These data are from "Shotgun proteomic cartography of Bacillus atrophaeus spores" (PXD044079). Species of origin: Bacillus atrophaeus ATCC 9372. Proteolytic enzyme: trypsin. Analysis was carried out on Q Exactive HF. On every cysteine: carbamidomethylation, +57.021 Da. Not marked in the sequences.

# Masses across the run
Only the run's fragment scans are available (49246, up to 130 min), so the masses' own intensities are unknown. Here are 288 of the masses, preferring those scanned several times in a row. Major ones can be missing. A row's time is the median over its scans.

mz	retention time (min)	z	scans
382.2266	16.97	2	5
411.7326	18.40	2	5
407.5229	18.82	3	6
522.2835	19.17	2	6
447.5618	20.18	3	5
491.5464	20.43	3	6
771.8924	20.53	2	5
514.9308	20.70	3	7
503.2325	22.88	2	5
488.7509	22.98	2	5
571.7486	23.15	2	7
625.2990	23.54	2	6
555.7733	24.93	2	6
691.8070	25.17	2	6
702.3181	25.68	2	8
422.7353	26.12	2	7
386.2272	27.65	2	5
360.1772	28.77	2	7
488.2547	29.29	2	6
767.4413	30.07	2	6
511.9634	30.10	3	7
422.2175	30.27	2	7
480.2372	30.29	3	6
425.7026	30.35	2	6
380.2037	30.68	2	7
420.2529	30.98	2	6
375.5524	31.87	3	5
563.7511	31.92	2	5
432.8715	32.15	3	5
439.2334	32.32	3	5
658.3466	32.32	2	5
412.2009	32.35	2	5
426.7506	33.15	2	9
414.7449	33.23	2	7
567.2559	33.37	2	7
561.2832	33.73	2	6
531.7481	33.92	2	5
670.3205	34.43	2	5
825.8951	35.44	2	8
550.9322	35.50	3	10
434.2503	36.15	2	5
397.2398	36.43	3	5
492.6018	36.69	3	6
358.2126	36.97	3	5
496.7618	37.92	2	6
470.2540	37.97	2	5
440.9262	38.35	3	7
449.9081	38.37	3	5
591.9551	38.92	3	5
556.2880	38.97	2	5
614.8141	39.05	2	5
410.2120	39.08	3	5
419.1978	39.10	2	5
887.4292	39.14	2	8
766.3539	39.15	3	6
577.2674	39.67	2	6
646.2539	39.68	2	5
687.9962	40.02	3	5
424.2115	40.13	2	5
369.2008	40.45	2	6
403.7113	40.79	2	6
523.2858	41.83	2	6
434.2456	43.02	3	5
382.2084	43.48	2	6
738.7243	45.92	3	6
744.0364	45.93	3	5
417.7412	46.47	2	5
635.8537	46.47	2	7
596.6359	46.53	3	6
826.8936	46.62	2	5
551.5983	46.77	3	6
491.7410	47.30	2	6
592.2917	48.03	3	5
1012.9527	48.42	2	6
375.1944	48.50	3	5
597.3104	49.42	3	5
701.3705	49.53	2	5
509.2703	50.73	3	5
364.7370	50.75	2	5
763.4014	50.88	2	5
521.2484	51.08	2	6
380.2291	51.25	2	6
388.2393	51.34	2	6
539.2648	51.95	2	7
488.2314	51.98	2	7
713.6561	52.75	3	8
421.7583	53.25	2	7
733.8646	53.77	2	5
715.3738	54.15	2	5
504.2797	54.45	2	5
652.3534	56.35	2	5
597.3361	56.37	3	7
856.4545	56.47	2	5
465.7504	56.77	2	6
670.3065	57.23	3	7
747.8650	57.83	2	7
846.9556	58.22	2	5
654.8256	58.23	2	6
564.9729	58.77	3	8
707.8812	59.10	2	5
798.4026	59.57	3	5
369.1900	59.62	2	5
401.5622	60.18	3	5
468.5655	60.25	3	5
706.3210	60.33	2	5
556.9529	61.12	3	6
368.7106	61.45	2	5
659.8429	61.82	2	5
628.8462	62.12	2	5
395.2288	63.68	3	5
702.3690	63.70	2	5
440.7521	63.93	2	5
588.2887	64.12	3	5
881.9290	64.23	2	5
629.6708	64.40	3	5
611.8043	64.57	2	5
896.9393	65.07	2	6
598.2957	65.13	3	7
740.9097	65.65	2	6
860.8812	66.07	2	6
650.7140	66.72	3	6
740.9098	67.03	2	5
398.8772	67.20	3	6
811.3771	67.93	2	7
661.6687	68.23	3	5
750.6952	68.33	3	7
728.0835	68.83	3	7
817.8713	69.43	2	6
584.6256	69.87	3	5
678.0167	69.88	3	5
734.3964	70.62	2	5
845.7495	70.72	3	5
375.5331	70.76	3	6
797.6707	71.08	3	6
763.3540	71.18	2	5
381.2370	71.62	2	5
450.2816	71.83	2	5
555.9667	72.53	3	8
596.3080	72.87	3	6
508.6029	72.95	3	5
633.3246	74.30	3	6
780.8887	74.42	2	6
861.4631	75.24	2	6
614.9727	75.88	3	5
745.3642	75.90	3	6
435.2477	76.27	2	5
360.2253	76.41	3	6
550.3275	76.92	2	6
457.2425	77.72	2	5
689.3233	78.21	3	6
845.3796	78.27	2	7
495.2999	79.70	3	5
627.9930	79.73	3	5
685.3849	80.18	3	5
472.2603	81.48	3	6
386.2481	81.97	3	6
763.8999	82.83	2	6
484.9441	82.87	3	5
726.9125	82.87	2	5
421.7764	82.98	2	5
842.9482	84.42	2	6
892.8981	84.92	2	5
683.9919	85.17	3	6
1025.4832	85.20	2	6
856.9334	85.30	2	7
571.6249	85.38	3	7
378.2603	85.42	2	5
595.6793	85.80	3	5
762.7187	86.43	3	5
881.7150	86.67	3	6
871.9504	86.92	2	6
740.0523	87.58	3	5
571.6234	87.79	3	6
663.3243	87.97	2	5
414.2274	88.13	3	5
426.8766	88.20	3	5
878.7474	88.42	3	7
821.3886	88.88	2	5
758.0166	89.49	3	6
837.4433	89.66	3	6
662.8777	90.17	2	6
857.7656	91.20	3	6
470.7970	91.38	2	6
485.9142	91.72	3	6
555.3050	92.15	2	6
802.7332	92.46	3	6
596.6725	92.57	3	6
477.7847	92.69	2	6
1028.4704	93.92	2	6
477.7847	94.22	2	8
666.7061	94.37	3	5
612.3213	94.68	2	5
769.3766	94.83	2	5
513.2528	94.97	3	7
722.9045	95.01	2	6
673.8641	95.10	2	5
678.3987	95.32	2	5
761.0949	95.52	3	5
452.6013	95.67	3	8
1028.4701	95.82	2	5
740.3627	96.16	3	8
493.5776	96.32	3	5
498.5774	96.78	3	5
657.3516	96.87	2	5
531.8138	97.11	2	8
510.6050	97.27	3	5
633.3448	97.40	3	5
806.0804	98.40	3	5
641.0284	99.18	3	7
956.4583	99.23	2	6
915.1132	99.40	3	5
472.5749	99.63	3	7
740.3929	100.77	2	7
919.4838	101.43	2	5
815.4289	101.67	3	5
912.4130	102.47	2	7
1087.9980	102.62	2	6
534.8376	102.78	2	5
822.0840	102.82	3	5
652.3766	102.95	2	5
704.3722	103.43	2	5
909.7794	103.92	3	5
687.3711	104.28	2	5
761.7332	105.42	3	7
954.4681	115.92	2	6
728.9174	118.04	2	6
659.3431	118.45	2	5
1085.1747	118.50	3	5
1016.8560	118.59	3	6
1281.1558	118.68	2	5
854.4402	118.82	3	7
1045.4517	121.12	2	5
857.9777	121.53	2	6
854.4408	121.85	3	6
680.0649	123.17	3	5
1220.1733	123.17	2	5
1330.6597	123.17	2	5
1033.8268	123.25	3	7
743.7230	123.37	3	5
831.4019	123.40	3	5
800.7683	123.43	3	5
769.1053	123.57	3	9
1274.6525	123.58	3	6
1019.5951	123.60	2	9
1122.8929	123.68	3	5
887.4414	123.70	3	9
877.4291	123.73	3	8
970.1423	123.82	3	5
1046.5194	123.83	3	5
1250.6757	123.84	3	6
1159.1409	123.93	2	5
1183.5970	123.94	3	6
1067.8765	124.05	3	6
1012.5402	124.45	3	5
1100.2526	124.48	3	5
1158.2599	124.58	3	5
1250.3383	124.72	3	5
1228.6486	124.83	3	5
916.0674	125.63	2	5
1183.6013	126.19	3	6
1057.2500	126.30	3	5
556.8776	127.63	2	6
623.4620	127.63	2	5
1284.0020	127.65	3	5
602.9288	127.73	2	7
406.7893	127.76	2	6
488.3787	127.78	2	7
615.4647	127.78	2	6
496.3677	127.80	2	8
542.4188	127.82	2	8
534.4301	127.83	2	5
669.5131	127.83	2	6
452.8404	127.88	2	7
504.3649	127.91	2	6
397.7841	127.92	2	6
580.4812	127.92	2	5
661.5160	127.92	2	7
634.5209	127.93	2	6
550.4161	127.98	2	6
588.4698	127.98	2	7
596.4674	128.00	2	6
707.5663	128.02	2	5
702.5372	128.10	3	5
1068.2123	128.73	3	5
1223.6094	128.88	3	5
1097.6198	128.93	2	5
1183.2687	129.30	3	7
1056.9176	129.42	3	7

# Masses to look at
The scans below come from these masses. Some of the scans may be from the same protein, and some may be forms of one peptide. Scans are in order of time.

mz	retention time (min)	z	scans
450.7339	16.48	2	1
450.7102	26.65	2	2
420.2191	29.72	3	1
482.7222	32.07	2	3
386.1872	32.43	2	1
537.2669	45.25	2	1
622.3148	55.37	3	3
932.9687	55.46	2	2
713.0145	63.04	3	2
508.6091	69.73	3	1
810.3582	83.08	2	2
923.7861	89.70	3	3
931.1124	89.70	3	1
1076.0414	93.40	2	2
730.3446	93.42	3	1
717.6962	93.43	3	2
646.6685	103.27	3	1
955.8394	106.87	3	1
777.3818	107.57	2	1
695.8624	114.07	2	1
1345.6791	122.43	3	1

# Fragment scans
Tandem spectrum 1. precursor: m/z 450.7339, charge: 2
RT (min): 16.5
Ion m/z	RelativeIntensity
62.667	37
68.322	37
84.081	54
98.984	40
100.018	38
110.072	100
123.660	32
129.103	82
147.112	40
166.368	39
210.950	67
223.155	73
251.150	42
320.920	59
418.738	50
Putative peptide: HIM[+15.9949]DIQK
ID confidence: 90%
Identified fragments: 147.112: y1 | 251.150: b2 | 129.103: y1-18 | 223.155: a2 | 418.738: p-64(2+) | 84.081: K-17 immonium | 110.072: H immonium

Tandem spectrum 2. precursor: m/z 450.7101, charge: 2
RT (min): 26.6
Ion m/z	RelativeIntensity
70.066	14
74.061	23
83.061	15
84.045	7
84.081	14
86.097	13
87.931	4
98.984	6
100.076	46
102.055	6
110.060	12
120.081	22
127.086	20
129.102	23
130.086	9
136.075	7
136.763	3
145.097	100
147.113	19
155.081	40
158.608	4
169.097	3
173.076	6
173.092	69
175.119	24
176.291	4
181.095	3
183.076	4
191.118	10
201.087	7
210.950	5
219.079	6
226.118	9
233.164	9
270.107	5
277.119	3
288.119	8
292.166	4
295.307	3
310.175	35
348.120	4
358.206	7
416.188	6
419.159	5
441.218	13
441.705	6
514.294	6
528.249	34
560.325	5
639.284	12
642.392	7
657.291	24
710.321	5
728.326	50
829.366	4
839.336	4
Putative peptide: ATAESMYK
ID confidence: 99%
Identified fragments: 147.113: y1 | 310.175: y2 | 441.218: y3 | 528.249: y4 | 657.291: y5 | 728.326: y6 | 829.366: y7 | 173.092: b2 | 129.102: y1-18 | 130.086: y1-17 | 292.166: y2-18 | 639.284: y5-18 | 710.321: y6-18 | 155.081: b2-18 | 226.118: b3-18 | 145.097: a2 | 441.705: p-18(2+) | 183.076: AE-18 internal | 201.087: AE internal | 219.079: SM internal | 270.107: AES-18 internal | 288.119: AES internal | 348.120: ESM internal | 419.159: AESM internal | 74.061: T immonium | 84.045: E-18 immonium | 84.081: K-17 immonium | 102.055: E immonium | 136.075: Y immonium

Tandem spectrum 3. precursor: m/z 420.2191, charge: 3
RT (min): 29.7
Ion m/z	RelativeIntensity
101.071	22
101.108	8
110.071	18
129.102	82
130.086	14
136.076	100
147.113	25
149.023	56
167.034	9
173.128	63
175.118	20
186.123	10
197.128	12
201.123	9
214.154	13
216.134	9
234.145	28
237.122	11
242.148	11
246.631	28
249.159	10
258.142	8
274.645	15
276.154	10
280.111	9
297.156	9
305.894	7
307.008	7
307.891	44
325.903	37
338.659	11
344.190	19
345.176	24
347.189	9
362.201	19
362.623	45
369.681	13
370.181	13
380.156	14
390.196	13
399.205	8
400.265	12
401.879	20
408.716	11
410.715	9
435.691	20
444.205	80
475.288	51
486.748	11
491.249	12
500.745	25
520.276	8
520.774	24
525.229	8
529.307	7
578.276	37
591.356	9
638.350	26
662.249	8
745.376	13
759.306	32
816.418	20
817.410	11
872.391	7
Putative peptide: GKNGYTYLQSK
ID confidence: 99%
Identified fragments: 147.113: y1 | 234.145: y2 | 362.201: y3 | 475.288: y4 | 638.350: y5 | 186.123: b2 | 129.102: y1-18 | 130.086: y1-17 | 216.134: y2-18 | 344.190: y3-18 | 345.176: y3-17 | 101.071: Q immonium | 101.108: K immonium | 136.076: Y immonium

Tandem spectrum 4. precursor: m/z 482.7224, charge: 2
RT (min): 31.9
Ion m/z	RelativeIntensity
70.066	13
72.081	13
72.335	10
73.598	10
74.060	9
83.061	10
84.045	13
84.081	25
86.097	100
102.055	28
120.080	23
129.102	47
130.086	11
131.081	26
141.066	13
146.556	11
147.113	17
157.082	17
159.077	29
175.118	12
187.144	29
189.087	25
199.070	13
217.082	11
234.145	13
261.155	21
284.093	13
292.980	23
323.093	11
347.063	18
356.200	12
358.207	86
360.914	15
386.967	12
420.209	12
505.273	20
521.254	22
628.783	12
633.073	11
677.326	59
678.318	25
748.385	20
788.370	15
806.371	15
Putative peptide: ASEGDFPGGK
ID confidence: 99%
Identified fragments: 147.113: y1 | 261.155: y3 | 358.207: y4 | 505.273: y5 | 677.326: y7 | 806.371: y8 | 159.077: b2 | 129.102: y1-18 | 130.086: y1-17 | 788.370: y8-18 | 141.066: b2-18 | 131.081: a2 | 70.066: P immonium | 84.045: E-18 immonium | 84.081: K-17 immonium | 102.055: E immonium | 120.080: F immonium

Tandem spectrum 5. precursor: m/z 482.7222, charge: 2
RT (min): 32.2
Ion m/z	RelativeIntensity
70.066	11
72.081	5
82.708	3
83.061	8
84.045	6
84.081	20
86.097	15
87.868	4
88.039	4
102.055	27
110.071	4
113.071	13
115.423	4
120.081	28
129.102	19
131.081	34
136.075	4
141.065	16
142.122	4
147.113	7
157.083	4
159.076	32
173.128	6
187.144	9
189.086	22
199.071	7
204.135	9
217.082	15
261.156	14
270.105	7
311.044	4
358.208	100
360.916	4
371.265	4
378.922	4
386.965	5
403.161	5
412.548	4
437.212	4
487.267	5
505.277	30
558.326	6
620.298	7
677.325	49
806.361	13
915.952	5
The same precursor as scan 4 and at about the same time. Shared peaks include scan 4's b2, y1, y3, y4, y5, y7 and y8.
Putative peptide: ASEGDFPGGK
ID confidence: 99%
Identified fragments: 147.113: y1 | 204.135: y2 | 261.156: y3 | 358.208: y4 | 505.277: y5 | 620.298: y6 | 677.325: y7 | 806.361: y8 | 159.076: b2 | 129.102: y1-18 | 141.065: b2-18 | 270.105: b3-18 | 131.081: a2 | 189.086: SE-28 internal | 199.071: SE-18 internal | 217.082: SE internal | 70.066: P immonium | 84.045: E-18 immonium | 84.081: K-17 immonium | 88.039: D immonium | 102.055: E immonium | 120.081: F immonium

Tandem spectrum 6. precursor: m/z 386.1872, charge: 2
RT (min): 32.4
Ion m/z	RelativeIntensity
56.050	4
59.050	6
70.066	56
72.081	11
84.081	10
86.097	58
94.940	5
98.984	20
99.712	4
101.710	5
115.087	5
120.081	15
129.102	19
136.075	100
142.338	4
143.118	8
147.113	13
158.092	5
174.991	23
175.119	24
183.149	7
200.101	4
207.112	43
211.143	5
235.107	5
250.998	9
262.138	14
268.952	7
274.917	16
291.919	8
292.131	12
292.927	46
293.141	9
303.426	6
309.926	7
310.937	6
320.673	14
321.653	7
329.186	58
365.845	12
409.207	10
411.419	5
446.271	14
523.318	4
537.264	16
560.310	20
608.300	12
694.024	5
Putative peptide: YAGAFDK
ID confidence: 99%
Identified fragments: 147.113: y1 | 262.138: y2 | 409.207: y3 | 537.264: y5 | 608.300: y6 | 235.107: b2 | 292.131: b3 | 129.102: y1-18 | 207.112: a2 | 200.101: AGA internal | 84.081: K-17 immonium | 120.081: F immonium | 136.075: Y immonium

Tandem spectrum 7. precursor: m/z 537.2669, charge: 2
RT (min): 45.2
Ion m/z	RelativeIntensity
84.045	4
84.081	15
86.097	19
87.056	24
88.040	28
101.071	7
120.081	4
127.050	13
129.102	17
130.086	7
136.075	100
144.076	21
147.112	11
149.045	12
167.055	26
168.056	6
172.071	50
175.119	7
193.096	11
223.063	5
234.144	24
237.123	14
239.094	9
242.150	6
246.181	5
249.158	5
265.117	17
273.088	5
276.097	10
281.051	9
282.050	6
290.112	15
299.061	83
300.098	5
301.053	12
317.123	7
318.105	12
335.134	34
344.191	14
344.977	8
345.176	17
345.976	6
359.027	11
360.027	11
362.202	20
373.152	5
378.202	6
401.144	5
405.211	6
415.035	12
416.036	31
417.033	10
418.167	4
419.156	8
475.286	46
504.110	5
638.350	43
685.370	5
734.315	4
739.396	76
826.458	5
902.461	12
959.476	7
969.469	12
Relative to scan 3, the neutral mass is about 185.12 Da lighter. Recurring here: scan 3's y1, y2, y3, y4 and y5.
Putative peptide: NGYTYLQSK
ID confidence: 99%
Identified fragments: 147.112: y1 | 234.144: y2 | 362.202: y3 | 475.286: y4 | 638.350: y5 | 739.396: y6 | 902.461: y7 | 959.476: y8 | 172.071: b2 | 335.134: b3 | 129.102: y1-18 | 130.086: y1-17 | 344.191: y3-18 | 345.176: y3-17 | 317.123: b3-18 | 318.105: b3-17 | 418.167: b4-18 | 419.156: b4-17 | 87.056: a1 | 144.076: a2 | 237.123: YT-28 internal | 242.150: LQ internal | 265.117: YT internal | 378.202: TYL internal | 405.211: YLQ internal | 84.045: Q-17 immonium | 84.081: K-17 immonium | 86.097: L/I immonium | 101.071: Q immonium | 136.075: Y immonium

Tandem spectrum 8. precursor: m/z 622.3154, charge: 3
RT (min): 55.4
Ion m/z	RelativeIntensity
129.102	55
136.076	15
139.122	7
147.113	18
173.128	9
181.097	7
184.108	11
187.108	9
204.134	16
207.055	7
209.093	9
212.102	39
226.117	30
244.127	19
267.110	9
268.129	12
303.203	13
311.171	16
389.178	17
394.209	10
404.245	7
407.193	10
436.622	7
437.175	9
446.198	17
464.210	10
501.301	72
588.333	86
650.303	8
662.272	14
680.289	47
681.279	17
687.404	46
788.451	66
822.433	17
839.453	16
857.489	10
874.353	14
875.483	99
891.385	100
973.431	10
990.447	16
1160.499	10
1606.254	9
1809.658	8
Putative peptide: DKYGSEPNVSTVSPTVGK
ID confidence: 99%
Identified fragments: 147.113: y1 | 204.134: y2 | 303.203: y3 | 404.245: y4 | 501.301: y5 | 588.333: y6 | 687.404: y7 | 788.451: y8 | 875.483: y9 | 244.127: b2 | 407.193: b3 | 464.210: b4 | 680.289: b6 | 389.178: b7(2+) | 891.385: b8 | 446.198: b8(2+) | 990.447: b9 | 129.102: y1-18 | 187.108: y2-17 | 226.117: b2-18 | 662.272: b6-18 | 874.353: b8-17 | 973.431: b9-17 | 184.108: PN-28 internal | 212.102: PN internal | 311.171: PNV internal | 136.076: Y immonium

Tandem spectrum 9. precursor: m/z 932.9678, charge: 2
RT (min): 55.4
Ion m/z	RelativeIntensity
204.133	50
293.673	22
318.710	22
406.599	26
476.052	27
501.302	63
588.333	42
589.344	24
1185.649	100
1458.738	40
The same neutral mass as scan 8, at another charge and at about the same time. The peaks in common include that scan's y2, y5 and y6.
Putative peptide: DKYGSEPNVSTVSPTVGK
ID confidence: 90%
Identified fragments: 204.133: y2 | 501.302: y5 | 588.333: y6 | 1185.649: y12 | 1458.738: y15

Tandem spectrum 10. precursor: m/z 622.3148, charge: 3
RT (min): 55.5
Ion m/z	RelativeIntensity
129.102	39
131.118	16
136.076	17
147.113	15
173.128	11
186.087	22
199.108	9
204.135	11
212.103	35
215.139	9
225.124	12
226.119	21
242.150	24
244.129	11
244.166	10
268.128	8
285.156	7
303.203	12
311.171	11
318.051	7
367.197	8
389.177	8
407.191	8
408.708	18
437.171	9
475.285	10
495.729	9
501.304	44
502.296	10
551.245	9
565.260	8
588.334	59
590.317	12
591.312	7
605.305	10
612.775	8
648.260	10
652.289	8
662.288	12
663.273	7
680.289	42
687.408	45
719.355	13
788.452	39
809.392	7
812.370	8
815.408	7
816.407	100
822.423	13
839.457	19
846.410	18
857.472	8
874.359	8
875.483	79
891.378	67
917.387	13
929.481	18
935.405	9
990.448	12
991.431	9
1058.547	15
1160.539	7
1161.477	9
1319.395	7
The same neutral mass as scan 9, at another charge and at about the same time. Shared peaks include scan 9's y2, y5 and y6.
Putative peptide: DKYGSEPNVSTVSPTVGK
ID confidence: 99%
Identified fragments: 147.113: y1 | 204.135: y2 | 303.203: y3 | 501.304: y5 | 588.334: y6 | 687.408: y7 | 788.452: y8 | 875.483: y9 | 244.129: b2 | 407.191: b3 | 551.245: b5 | 680.289: b6 | 389.177: b7(2+) | 891.378: b8 | 990.448: b9 | 495.729: b9(2+) | 129.102: y1-18 | 242.150: y5-18(2+) | 857.472: y9-18 | 226.119: b2-18 | 874.359: b8-17 | 652.289: a6 | 199.108: PT internal | 212.103: PN internal | 311.171: PNV internal | 136.076: Y immonium

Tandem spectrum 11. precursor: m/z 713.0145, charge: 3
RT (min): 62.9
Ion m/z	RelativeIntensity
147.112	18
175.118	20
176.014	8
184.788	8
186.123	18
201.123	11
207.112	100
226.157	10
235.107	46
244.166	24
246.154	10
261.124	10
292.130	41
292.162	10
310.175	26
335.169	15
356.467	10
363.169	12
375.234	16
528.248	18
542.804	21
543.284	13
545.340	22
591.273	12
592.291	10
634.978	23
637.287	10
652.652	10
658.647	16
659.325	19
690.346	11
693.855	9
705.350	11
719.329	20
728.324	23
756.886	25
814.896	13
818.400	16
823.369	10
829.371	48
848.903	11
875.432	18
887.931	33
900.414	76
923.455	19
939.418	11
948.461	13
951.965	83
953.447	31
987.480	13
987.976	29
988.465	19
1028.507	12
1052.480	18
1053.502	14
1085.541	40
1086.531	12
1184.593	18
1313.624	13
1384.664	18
Compared with scan 2, the neutral mass is about 1236.62 Da heavier. The peaks in common include scan 2's y1, y2, y4, y6 and y7.
Putative peptide: YAGAFDKAEVGKATAESMYK
ID confidence: 99%
Identified fragments: 147.112: y1 | 310.175: y2 | 528.248: y4 | 728.324: y6 | 829.371: y7 | 900.414: y8 | 1028.507: y9 | 1085.541: y10 | 1184.593: y11 | 1313.624: y12 | 1384.664: y13 | 756.886: y14(2+) | 887.931: y16(2+) | 923.455: y17(2+) | 951.965: y18(2+) | 634.978: y18(3+) | 987.480: y19(2+) | 235.107: b2 | 292.130: b3 | 363.169: b4 | 953.447: b9 | 705.350: b14(2+) | 848.903: b17(2+) | 207.112: a2 | 335.169: a4 | 186.123: GK internal | 987.976: y19(2+) iso1

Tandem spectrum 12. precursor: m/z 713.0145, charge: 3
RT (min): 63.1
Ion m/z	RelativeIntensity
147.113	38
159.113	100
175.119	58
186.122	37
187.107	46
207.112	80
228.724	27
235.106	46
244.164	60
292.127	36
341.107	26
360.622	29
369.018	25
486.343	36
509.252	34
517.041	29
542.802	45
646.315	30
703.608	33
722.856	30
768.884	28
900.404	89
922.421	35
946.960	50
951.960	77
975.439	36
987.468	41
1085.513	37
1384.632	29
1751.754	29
The same precursor as scan 11 and at about the same time. The peaks in common include scan 11's b2, b3, y1, y8, y18(2+) and y19(2+).
Putative peptide: YAGAFDKAEVGKATAESMYK
ID confidence: 90%
Identified fragments: 147.113: y1 | 900.404: y8 | 1085.513: y10 | 951.960: y18(2+) | 987.468: y19(2+) | 235.106: b2 | 292.127: b3 | 646.315: b13-17(2+) | 207.112: a2

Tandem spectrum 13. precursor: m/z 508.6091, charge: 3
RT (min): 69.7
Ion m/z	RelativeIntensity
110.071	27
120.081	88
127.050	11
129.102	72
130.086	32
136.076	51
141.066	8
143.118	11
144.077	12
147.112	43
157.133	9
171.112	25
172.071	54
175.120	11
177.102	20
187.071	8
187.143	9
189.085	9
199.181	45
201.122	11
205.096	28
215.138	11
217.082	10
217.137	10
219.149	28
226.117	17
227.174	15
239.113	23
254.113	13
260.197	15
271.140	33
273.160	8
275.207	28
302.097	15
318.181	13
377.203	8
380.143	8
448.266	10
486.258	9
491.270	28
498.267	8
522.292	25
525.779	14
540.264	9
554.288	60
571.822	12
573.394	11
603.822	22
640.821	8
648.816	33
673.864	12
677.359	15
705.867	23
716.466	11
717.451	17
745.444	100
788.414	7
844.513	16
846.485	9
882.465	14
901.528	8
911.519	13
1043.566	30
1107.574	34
Putative peptide: IGFVGGM[+15.9949]ESELIKK
ID confidence: 99%
Identified fragments: 147.112: y1 | 275.207: y2 | 717.451: y6 | 846.485: y7 | 525.779: y9(2+) | 1107.574: y10 | 554.288: y10(2+) | 603.822: y11(2+) | 677.359: y12(2+) | 705.867: y13(2+) | 171.112: b2 | 318.181: b3 | 129.102: y1-18 | 130.086: y1-17 | 1043.566: y10-64 | 522.292: y10-64(2+) | 571.822: y11-64(2+) | 673.864: y13-64(2+) | 143.118: a2 | 120.081: F immonium

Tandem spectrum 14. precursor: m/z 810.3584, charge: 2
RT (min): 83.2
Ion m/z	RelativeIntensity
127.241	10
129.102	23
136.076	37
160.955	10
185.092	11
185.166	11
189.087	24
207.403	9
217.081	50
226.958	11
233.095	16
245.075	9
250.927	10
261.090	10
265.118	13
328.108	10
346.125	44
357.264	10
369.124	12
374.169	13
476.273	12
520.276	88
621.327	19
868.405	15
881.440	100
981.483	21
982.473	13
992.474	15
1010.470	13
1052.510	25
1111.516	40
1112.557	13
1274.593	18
Putative peptide: TDEYTEPYTPFEK
ID confidence: 99%
Identified fragments: 520.276: y4 | 621.327: y5 | 881.440: y7 | 1010.470: y8 | 1111.516: y9 | 1274.593: y10 | 217.081: b2 | 346.125: b3 | 129.102: y1-18 | 992.474: y8-18 | 328.108: b3-18 | 189.087: a2 | 245.075: DE internal | 265.118: YT internal | 374.169: PFE internal | 136.076: Y immonium

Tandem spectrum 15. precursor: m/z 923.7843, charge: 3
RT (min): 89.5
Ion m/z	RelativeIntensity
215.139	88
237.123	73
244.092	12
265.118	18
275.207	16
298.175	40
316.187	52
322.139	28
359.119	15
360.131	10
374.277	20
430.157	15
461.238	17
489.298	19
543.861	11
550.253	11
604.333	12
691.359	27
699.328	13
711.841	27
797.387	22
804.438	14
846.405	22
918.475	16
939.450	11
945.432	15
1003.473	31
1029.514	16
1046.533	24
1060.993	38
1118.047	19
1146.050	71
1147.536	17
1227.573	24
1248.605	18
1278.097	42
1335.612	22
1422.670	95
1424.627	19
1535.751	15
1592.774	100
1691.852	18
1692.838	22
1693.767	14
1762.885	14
Putative peptide: TITYGLDQDAVGISSSDQNLSDDVKK
ID confidence: 99%
Identified fragments: 275.207: y2 | 374.277: y3 | 489.298: y4 | 604.333: y5 | 691.359: y6 | 804.438: y7 | 918.475: y8 | 1046.533: y9 | 1248.605: y11 | 1422.670: y13 | 711.841: y13(2+) | 1535.751: y14 | 1592.774: y15 | 1691.852: y16 | 1762.885: y17 | 939.450: y18(2+) | 1003.473: y19(2+) | 1060.993: y20(2+) | 1146.050: y22(2+) | 1227.573: y23(2+) | 1278.097: y24(2+) | 215.139: b2 | 316.187: b3 | 1029.514: y9-17 | 298.175: b3-18 | 461.238: b4-18 | 237.123: TY-28 internal | 244.092: DQ internal | 265.118: TY internal | 322.139: TYG internal | 359.119: DQD internal | 430.157: DQDA internal

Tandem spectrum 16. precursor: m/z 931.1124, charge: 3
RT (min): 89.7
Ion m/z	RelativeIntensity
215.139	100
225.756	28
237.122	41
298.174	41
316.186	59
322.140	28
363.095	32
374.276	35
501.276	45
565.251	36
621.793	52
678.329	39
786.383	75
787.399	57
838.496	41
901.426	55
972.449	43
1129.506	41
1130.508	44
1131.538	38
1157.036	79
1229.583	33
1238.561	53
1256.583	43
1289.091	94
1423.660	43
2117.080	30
Putative peptide: TITYGLDQDAVGISSSDQNLSDDVKK with a sodium ion in place of a proton (+21.982 Da) (unlocalised)
ID confidence: 40%
Close rivals: none of these 60%
Identified fragments: 374.276: y3 | 1157.036: y22(2+) | 1238.561: y23(2+) | 1289.091: y24(2+) | 215.139: b2 | 316.186: b3 | 1256.583: b12 | 1229.583: y23-18(2+) | 298.174: b3-18 | 322.140: TYG internal

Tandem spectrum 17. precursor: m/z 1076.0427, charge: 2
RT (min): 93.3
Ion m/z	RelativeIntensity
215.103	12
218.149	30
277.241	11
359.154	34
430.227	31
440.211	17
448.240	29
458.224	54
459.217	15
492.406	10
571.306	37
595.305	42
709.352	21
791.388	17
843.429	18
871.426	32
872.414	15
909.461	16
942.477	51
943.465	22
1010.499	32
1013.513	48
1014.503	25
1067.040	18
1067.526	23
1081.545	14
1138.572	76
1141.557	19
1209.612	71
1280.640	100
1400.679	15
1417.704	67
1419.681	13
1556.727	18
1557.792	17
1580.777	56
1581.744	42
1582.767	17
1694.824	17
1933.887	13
Putative peptide: SGVDVIYHAAGATGTGVFTEAK
ID confidence: 99%
Identified fragments: 218.149: y2 | 448.240: y4 | 595.305: y5 | 909.461: y9 | 1010.499: y10 | 1081.545: y11 | 1138.572: y12 | 1209.612: y13 | 1280.640: y14 | 1417.704: y15 | 709.352: y15(2+) | 1580.777: y16 | 359.154: b4 | 458.224: b5 | 571.306: b6 | 871.426: b8 | 942.477: b9 | 1013.513: b10 | 1141.557: b12 | 1400.679: b15 | 430.227: y4-18 | 440.211: b5-18 | 843.429: b18-18(2+) | 1067.040: p-18(2+) | 1067.526: p-17(2+) | 215.103: VD internal

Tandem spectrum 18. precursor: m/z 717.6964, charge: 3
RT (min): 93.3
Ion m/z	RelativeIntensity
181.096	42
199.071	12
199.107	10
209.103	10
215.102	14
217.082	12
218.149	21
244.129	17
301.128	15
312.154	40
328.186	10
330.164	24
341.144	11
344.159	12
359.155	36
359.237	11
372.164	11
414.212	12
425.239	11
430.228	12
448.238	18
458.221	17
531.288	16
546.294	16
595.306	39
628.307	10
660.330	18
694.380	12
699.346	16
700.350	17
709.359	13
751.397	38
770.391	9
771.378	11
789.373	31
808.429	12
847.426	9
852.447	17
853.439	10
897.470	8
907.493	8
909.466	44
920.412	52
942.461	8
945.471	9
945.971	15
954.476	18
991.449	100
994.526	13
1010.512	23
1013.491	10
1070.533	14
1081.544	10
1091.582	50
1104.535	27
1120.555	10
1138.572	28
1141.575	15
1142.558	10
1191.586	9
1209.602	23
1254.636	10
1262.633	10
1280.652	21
Same neutral mass as scan 17, at another charge and at about the same time. The peaks in common include scan 17's y5, y9, y10, y11, y12, y13, y14 and y15(2+).
Putative peptide: SGVDVIYHAAGATGTGVFTEAK
ID confidence: 99%
Identified fragments: 218.149: y2 | 448.238: y4 | 595.306: y5 | 694.380: y6 | 751.397: y7 | 852.447: y8 | 909.466: y9 | 1010.512: y10 | 1081.544: y11 | 1138.572: y12 | 1209.602: y13 | 1280.652: y14 | 709.359: y15(2+) | 847.426: y17(2+) | 954.476: y19(2+) | 244.129: b3 | 359.155: b4 | 458.221: b5 | 942.461: b9 | 1013.491: b10 | 1070.533: b11 | 1141.575: b12 | 330.164: y3-17 | 430.228: y4-18 | 1120.555: y12-18 | 1191.586: y13-18 | 1262.633: y14-18 | 700.350: y15-18(2+) | 945.471: y19-18(2+) | 945.971: y19-17(2+) | 341.144: b4-18 | 209.103: HA internal | 215.102: VD internal | 301.128: YH internal | 328.186: DVI internal | 372.164: YHA internal | 414.212: IYH internal

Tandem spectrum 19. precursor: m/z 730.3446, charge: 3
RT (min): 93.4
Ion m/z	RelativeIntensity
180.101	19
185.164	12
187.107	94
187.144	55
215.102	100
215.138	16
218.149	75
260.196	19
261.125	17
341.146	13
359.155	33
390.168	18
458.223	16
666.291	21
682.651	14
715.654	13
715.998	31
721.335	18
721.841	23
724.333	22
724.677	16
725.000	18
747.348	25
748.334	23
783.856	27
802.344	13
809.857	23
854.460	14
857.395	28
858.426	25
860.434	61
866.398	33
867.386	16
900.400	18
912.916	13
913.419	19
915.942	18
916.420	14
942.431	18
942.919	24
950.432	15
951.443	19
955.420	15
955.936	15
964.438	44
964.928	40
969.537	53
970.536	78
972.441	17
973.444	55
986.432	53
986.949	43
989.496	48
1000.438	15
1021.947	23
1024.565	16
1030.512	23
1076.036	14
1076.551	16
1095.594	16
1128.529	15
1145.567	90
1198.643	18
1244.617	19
Putative peptide: SGVDVIYHAAGATGTGVFTEAK with a calcium ion in place of two protons (+37.947 Da); the site is not settled
ID confidence: 40%
Close rivals: none of these 60%
Identified fragments: 218.149: y2 | 809.857: y16(2+) | 866.398: y17(2+) | 915.942: y18(2+) | 973.444: y19(2+) | 359.155: b4 | 458.223: b5 | 986.432: b20(2+) | 1021.947: b21(2+) | 857.395: y17-18(2+) | 964.438: y19-18(2+) | 964.928: y19-17(2+) | 341.146: b4-18 | 724.333: p-18(3+) | 724.677: p-17(3+)

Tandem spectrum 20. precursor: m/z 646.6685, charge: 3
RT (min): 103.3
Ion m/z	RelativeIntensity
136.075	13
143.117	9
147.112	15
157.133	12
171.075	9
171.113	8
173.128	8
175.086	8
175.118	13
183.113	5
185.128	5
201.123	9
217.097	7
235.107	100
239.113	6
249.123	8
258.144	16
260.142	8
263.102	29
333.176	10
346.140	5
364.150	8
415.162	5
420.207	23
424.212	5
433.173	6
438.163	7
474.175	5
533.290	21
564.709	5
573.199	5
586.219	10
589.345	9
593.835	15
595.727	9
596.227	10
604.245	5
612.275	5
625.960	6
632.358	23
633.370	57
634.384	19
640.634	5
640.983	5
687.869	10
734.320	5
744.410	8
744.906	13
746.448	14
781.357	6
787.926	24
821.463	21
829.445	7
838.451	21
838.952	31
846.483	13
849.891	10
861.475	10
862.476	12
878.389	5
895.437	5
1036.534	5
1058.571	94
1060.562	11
Putative peptide: DFTSLGMKPDTIVLSGEK
ID confidence: 99%
Identified fragments: 147.112: y1 | 333.176: y3 | 420.207: y4 | 533.290: y5 | 632.358: y6 | 846.483: y8 | 1058.571: y10 | 593.835: y11(2+) | 687.869: y13(2+) | 744.410: y14(2+) | 787.926: y15(2+) | 838.451: y16(2+) | 263.102: b2 | 364.150: b3 | 258.144: y2-18 | 829.445: y16-18(2+) | 346.140: b3-18 | 433.173: b4-18 | 734.320: b7-18 | 235.107: a2 | 640.983: p-17(3+) | 143.117: LG-28 internal | 171.113: LG internal | 173.128: SL-28 internal | 183.113: SL-18 internal | 201.123: SL internal | 249.123: FT internal | 260.142: MK internal | 744.906: y14(2+) iso1 | 838.952: y16(2+) iso1

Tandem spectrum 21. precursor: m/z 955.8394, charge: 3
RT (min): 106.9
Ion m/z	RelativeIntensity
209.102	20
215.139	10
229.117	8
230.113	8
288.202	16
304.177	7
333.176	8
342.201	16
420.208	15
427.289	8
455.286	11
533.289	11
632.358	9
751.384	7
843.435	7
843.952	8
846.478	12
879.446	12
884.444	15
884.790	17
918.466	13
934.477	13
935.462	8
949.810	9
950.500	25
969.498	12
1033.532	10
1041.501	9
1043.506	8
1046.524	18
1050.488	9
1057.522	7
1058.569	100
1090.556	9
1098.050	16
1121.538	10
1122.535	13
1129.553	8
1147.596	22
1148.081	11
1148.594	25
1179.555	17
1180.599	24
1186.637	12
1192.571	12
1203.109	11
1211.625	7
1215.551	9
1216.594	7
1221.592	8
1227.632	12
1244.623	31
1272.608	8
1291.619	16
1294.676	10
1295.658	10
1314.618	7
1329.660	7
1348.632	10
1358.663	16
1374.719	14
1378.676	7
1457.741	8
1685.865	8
Compared with scan 20, the neutral mass is about 927.51 Da heavier. Shared peaks include that scan's y3, y4, y5, y6, y8 and y10.
Putative peptide: LTTQQVEKDFTSLGMKPDTIVLSGEK
ID confidence: 99%
Identified fragments: 333.176: y3 | 420.208: y4 | 533.289: y5 | 632.358: y6 | 846.478: y8 | 1058.569: y10 | 1374.719: y13 | 969.498: y18(2+) | 1033.532: y19(2+) | 1098.050: y20(2+) | 1147.596: y21(2+) | 1211.625: y22(2+) | 215.139: b2 | 1378.676: b12 | 1295.658: b24(2+) | 1203.109: y22-17(2+) | 949.810: p-18(3+) | 427.289: TIVL internal

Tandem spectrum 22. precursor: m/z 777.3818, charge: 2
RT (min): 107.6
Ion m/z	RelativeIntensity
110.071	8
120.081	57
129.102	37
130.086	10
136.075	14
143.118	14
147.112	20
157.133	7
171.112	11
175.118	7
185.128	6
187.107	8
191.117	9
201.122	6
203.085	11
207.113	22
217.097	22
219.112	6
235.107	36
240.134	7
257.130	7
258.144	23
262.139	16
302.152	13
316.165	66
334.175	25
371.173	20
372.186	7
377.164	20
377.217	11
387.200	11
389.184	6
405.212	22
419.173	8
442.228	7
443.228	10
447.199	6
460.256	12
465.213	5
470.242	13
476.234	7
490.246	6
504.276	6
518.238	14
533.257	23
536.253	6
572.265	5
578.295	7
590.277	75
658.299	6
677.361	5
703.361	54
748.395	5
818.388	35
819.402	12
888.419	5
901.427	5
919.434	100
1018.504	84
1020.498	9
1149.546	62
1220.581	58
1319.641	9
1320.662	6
Putative peptide: FSVAMVTDIGGVDDK
ID confidence: 99%
Identified fragments: 147.112: y1 | 262.139: y2 | 377.164: y3 | 476.234: y4 | 533.257: y5 | 590.277: y6 | 703.361: y7 | 818.388: y8 | 919.434: y9 | 1018.504: y10 | 1149.546: y11 | 1220.581: y12 | 1319.641: y13 | 235.107: b2 | 334.175: b3 | 405.212: b4 | 536.253: b5 | 129.102: y1-18 | 130.086: y1-17 | 572.265: y6-18 | 901.427: y9-18 | 217.097: b2-18 | 316.165: b3-18 | 387.200: b4-18 | 518.238: b5-18 | 207.113: a2 | 377.217: a4 | 143.118: VA-28 internal | 171.112: VA internal | 187.107: SV internal | 201.122: VT internal | 203.085: AM internal | 240.134: SVA-18 internal | 258.144: SVA internal | 302.152: VAM internal | 389.184: SVAM internal | 120.081: F immonium

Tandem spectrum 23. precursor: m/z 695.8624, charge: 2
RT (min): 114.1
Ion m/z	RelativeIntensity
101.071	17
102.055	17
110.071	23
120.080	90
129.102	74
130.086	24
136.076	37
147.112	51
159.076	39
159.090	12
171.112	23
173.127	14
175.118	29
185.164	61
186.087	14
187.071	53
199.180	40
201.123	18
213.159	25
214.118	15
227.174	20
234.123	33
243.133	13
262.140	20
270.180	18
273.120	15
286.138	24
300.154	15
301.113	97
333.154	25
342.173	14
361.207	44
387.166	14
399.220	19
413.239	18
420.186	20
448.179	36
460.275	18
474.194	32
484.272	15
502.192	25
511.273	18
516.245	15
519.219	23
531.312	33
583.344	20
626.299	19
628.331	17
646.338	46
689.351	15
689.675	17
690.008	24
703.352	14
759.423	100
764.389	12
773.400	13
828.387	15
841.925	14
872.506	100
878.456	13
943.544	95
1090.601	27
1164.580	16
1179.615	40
Putative peptide: DANFAIIDAVVDK
ID confidence: 99%
Identified fragments: 147.112: y1 | 262.140: y2 | 361.207: y3 | 460.275: y4 | 531.312: y5 | 646.338: y6 | 759.423: y7 | 872.506: y8 | 943.544: y9 | 1090.601: y10 | 187.071: b2 | 301.113: b3 | 448.179: b4 | 519.219: b5 | 129.102: y1-18 | 130.086: y1-17 | 628.331: y6-18 | 502.192: b5-17 | 159.076: a2 | 273.120: a3 | 420.186: a4 | 171.112: AV internal | 186.087: AN internal | 199.180: II-28 internal | 227.174: II internal | 270.180: AVV internal | 286.138: DAV internal | 300.154: IDA internal | 333.154: ANF internal | 399.220: IDAV internal | 413.239: AIID internal | 120.080: F immonium

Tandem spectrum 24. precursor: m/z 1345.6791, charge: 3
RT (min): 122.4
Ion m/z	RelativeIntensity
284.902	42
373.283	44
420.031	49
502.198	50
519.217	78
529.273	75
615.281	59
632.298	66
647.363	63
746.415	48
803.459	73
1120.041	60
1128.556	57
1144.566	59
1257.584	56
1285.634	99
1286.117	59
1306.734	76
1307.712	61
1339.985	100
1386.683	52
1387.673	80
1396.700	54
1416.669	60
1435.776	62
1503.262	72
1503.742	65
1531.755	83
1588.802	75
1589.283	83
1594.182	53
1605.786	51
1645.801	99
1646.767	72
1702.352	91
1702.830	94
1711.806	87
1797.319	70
Putative peptide: DANFAIIDAVVDKN[+0.9840]NVASLTFNEHEGSFLVGVAAALSSK
ID confidence: 20%
Close rivals: DANFAIIDAVVDKNNVASLTFN[+0.9840]EHEGSFLVGVAAALSSK 20%; DANFAIIDAVVDKNN[+0.9840]VASLTFNEHEGSFLVGVAAALSSK 15%; none of these 45%
The doubt is over which residue is modified.
Identified fragments, taking the likeliest candidate: 647.363: y7 | 803.459: y9 | 1306.734: y14 | 1435.776: y15 | 1503.262: y29(2+) | 1645.801: y32(2+) | 1702.352: y33(2+) | 519.217: b5 | 632.298: b6 | 1387.673: y27-17(2+) | 502.198: b5-17 | 615.281: b6-17 | 1339.985: p-17(3+)

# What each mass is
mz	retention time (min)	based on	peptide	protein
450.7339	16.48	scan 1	HIM[+15.9949]DIQK	secD
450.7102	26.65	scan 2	ATAESMYK	Lipoprotein (A0ABN3ZDF2)
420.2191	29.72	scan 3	GKNGYTYLQSK	Lipoprotein (A0ABN3ZDF2)
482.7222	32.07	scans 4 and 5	ASEGDFPGGK	Lipoprotein (A0ABN3ZDF2)
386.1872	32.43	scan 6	YAGAFDK	Lipoprotein (A0ABN3ZDF2)
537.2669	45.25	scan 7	NGYTYLQSK	Lipoprotein (A0ABN3ZDF2)
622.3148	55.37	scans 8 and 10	DKYGSEPNVSTVSPTVGK	secD
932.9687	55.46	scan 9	DKYGSEPNVSTVSPTVGK	secD
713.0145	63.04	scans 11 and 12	YAGAFDKAEVGKATAESMYK	Lipoprotein (A0ABN3ZDF2)
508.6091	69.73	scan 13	IGFVGGM[+15.9949]ESELIKK	Lipoprotein (A0ABN3ZDF2)
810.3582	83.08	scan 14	TDEYTEPYTPFEK	secD
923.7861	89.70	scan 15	TITYGLDQDAVGISSSDQNLSDDVKK	Lipoprotein (A0ABN3ZDF2)
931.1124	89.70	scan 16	TITYGLDQDAVGISSSDQNLSDDVKK and a sodium ion in place of a proton (+21.982 Da), position not fixed by the fragments (only a guess)	Lipoprotein (A0ABN3ZDF2), if the peptide is right
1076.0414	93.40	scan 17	SGVDVIYHAAGATGTGVFTEAK	Lipoprotein (A0ABN3ZDF2)
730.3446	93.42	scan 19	SGVDVIYHAAGATGTGVFTEAK, carrying a calcium ion in place of two protons (+37.947 Da) at an undetermined site (only a guess)	Lipoprotein (A0ABN3ZDF2), if the peptide is right
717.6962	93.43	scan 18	SGVDVIYHAAGATGTGVFTEAK	Lipoprotein (A0ABN3ZDF2)
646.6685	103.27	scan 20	DFTSLGMKPDTIVLSGEK	secD
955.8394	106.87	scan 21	LTTQQVEKDFTSLGMKPDTIVLSGEK	secD
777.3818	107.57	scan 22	FSVAMVTDIGGVDDK	Lipoprotein (A0ABN3ZDF2)
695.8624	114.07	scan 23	DANFAIIDAVVDK	Lipoprotein (A0ABN3ZDF2)
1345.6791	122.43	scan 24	DANFAIIDAVVDKN[+0.9840]NVASLTFNEHEGSFLVGVAAALSSK (only a guess)	Lipoprotein (A0ABN3ZDF2), if the peptide is right

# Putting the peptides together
- Scans 1, 8, 9, 10, 14, 20 and 21: 5 peptides of Multifunctional fusion protein (secD, A0ABN3ZG29). These scans cover residues 427-446, 496-521 and 547-564 of its 739 residues.
- Scans 2, 3, 4, 5, 6, 7, 11, 12, 13, 15, 17, 18, 22 and 23: 11 peptides of Lipoprotein (BATR1942_13620, A0ABN3ZDF2). These scans cover residues 39-53, 75-85, 125-137, 167-180, 202-243 and 296-331 of its 359 residues. Scans 16, 19 and 24 may belong here too.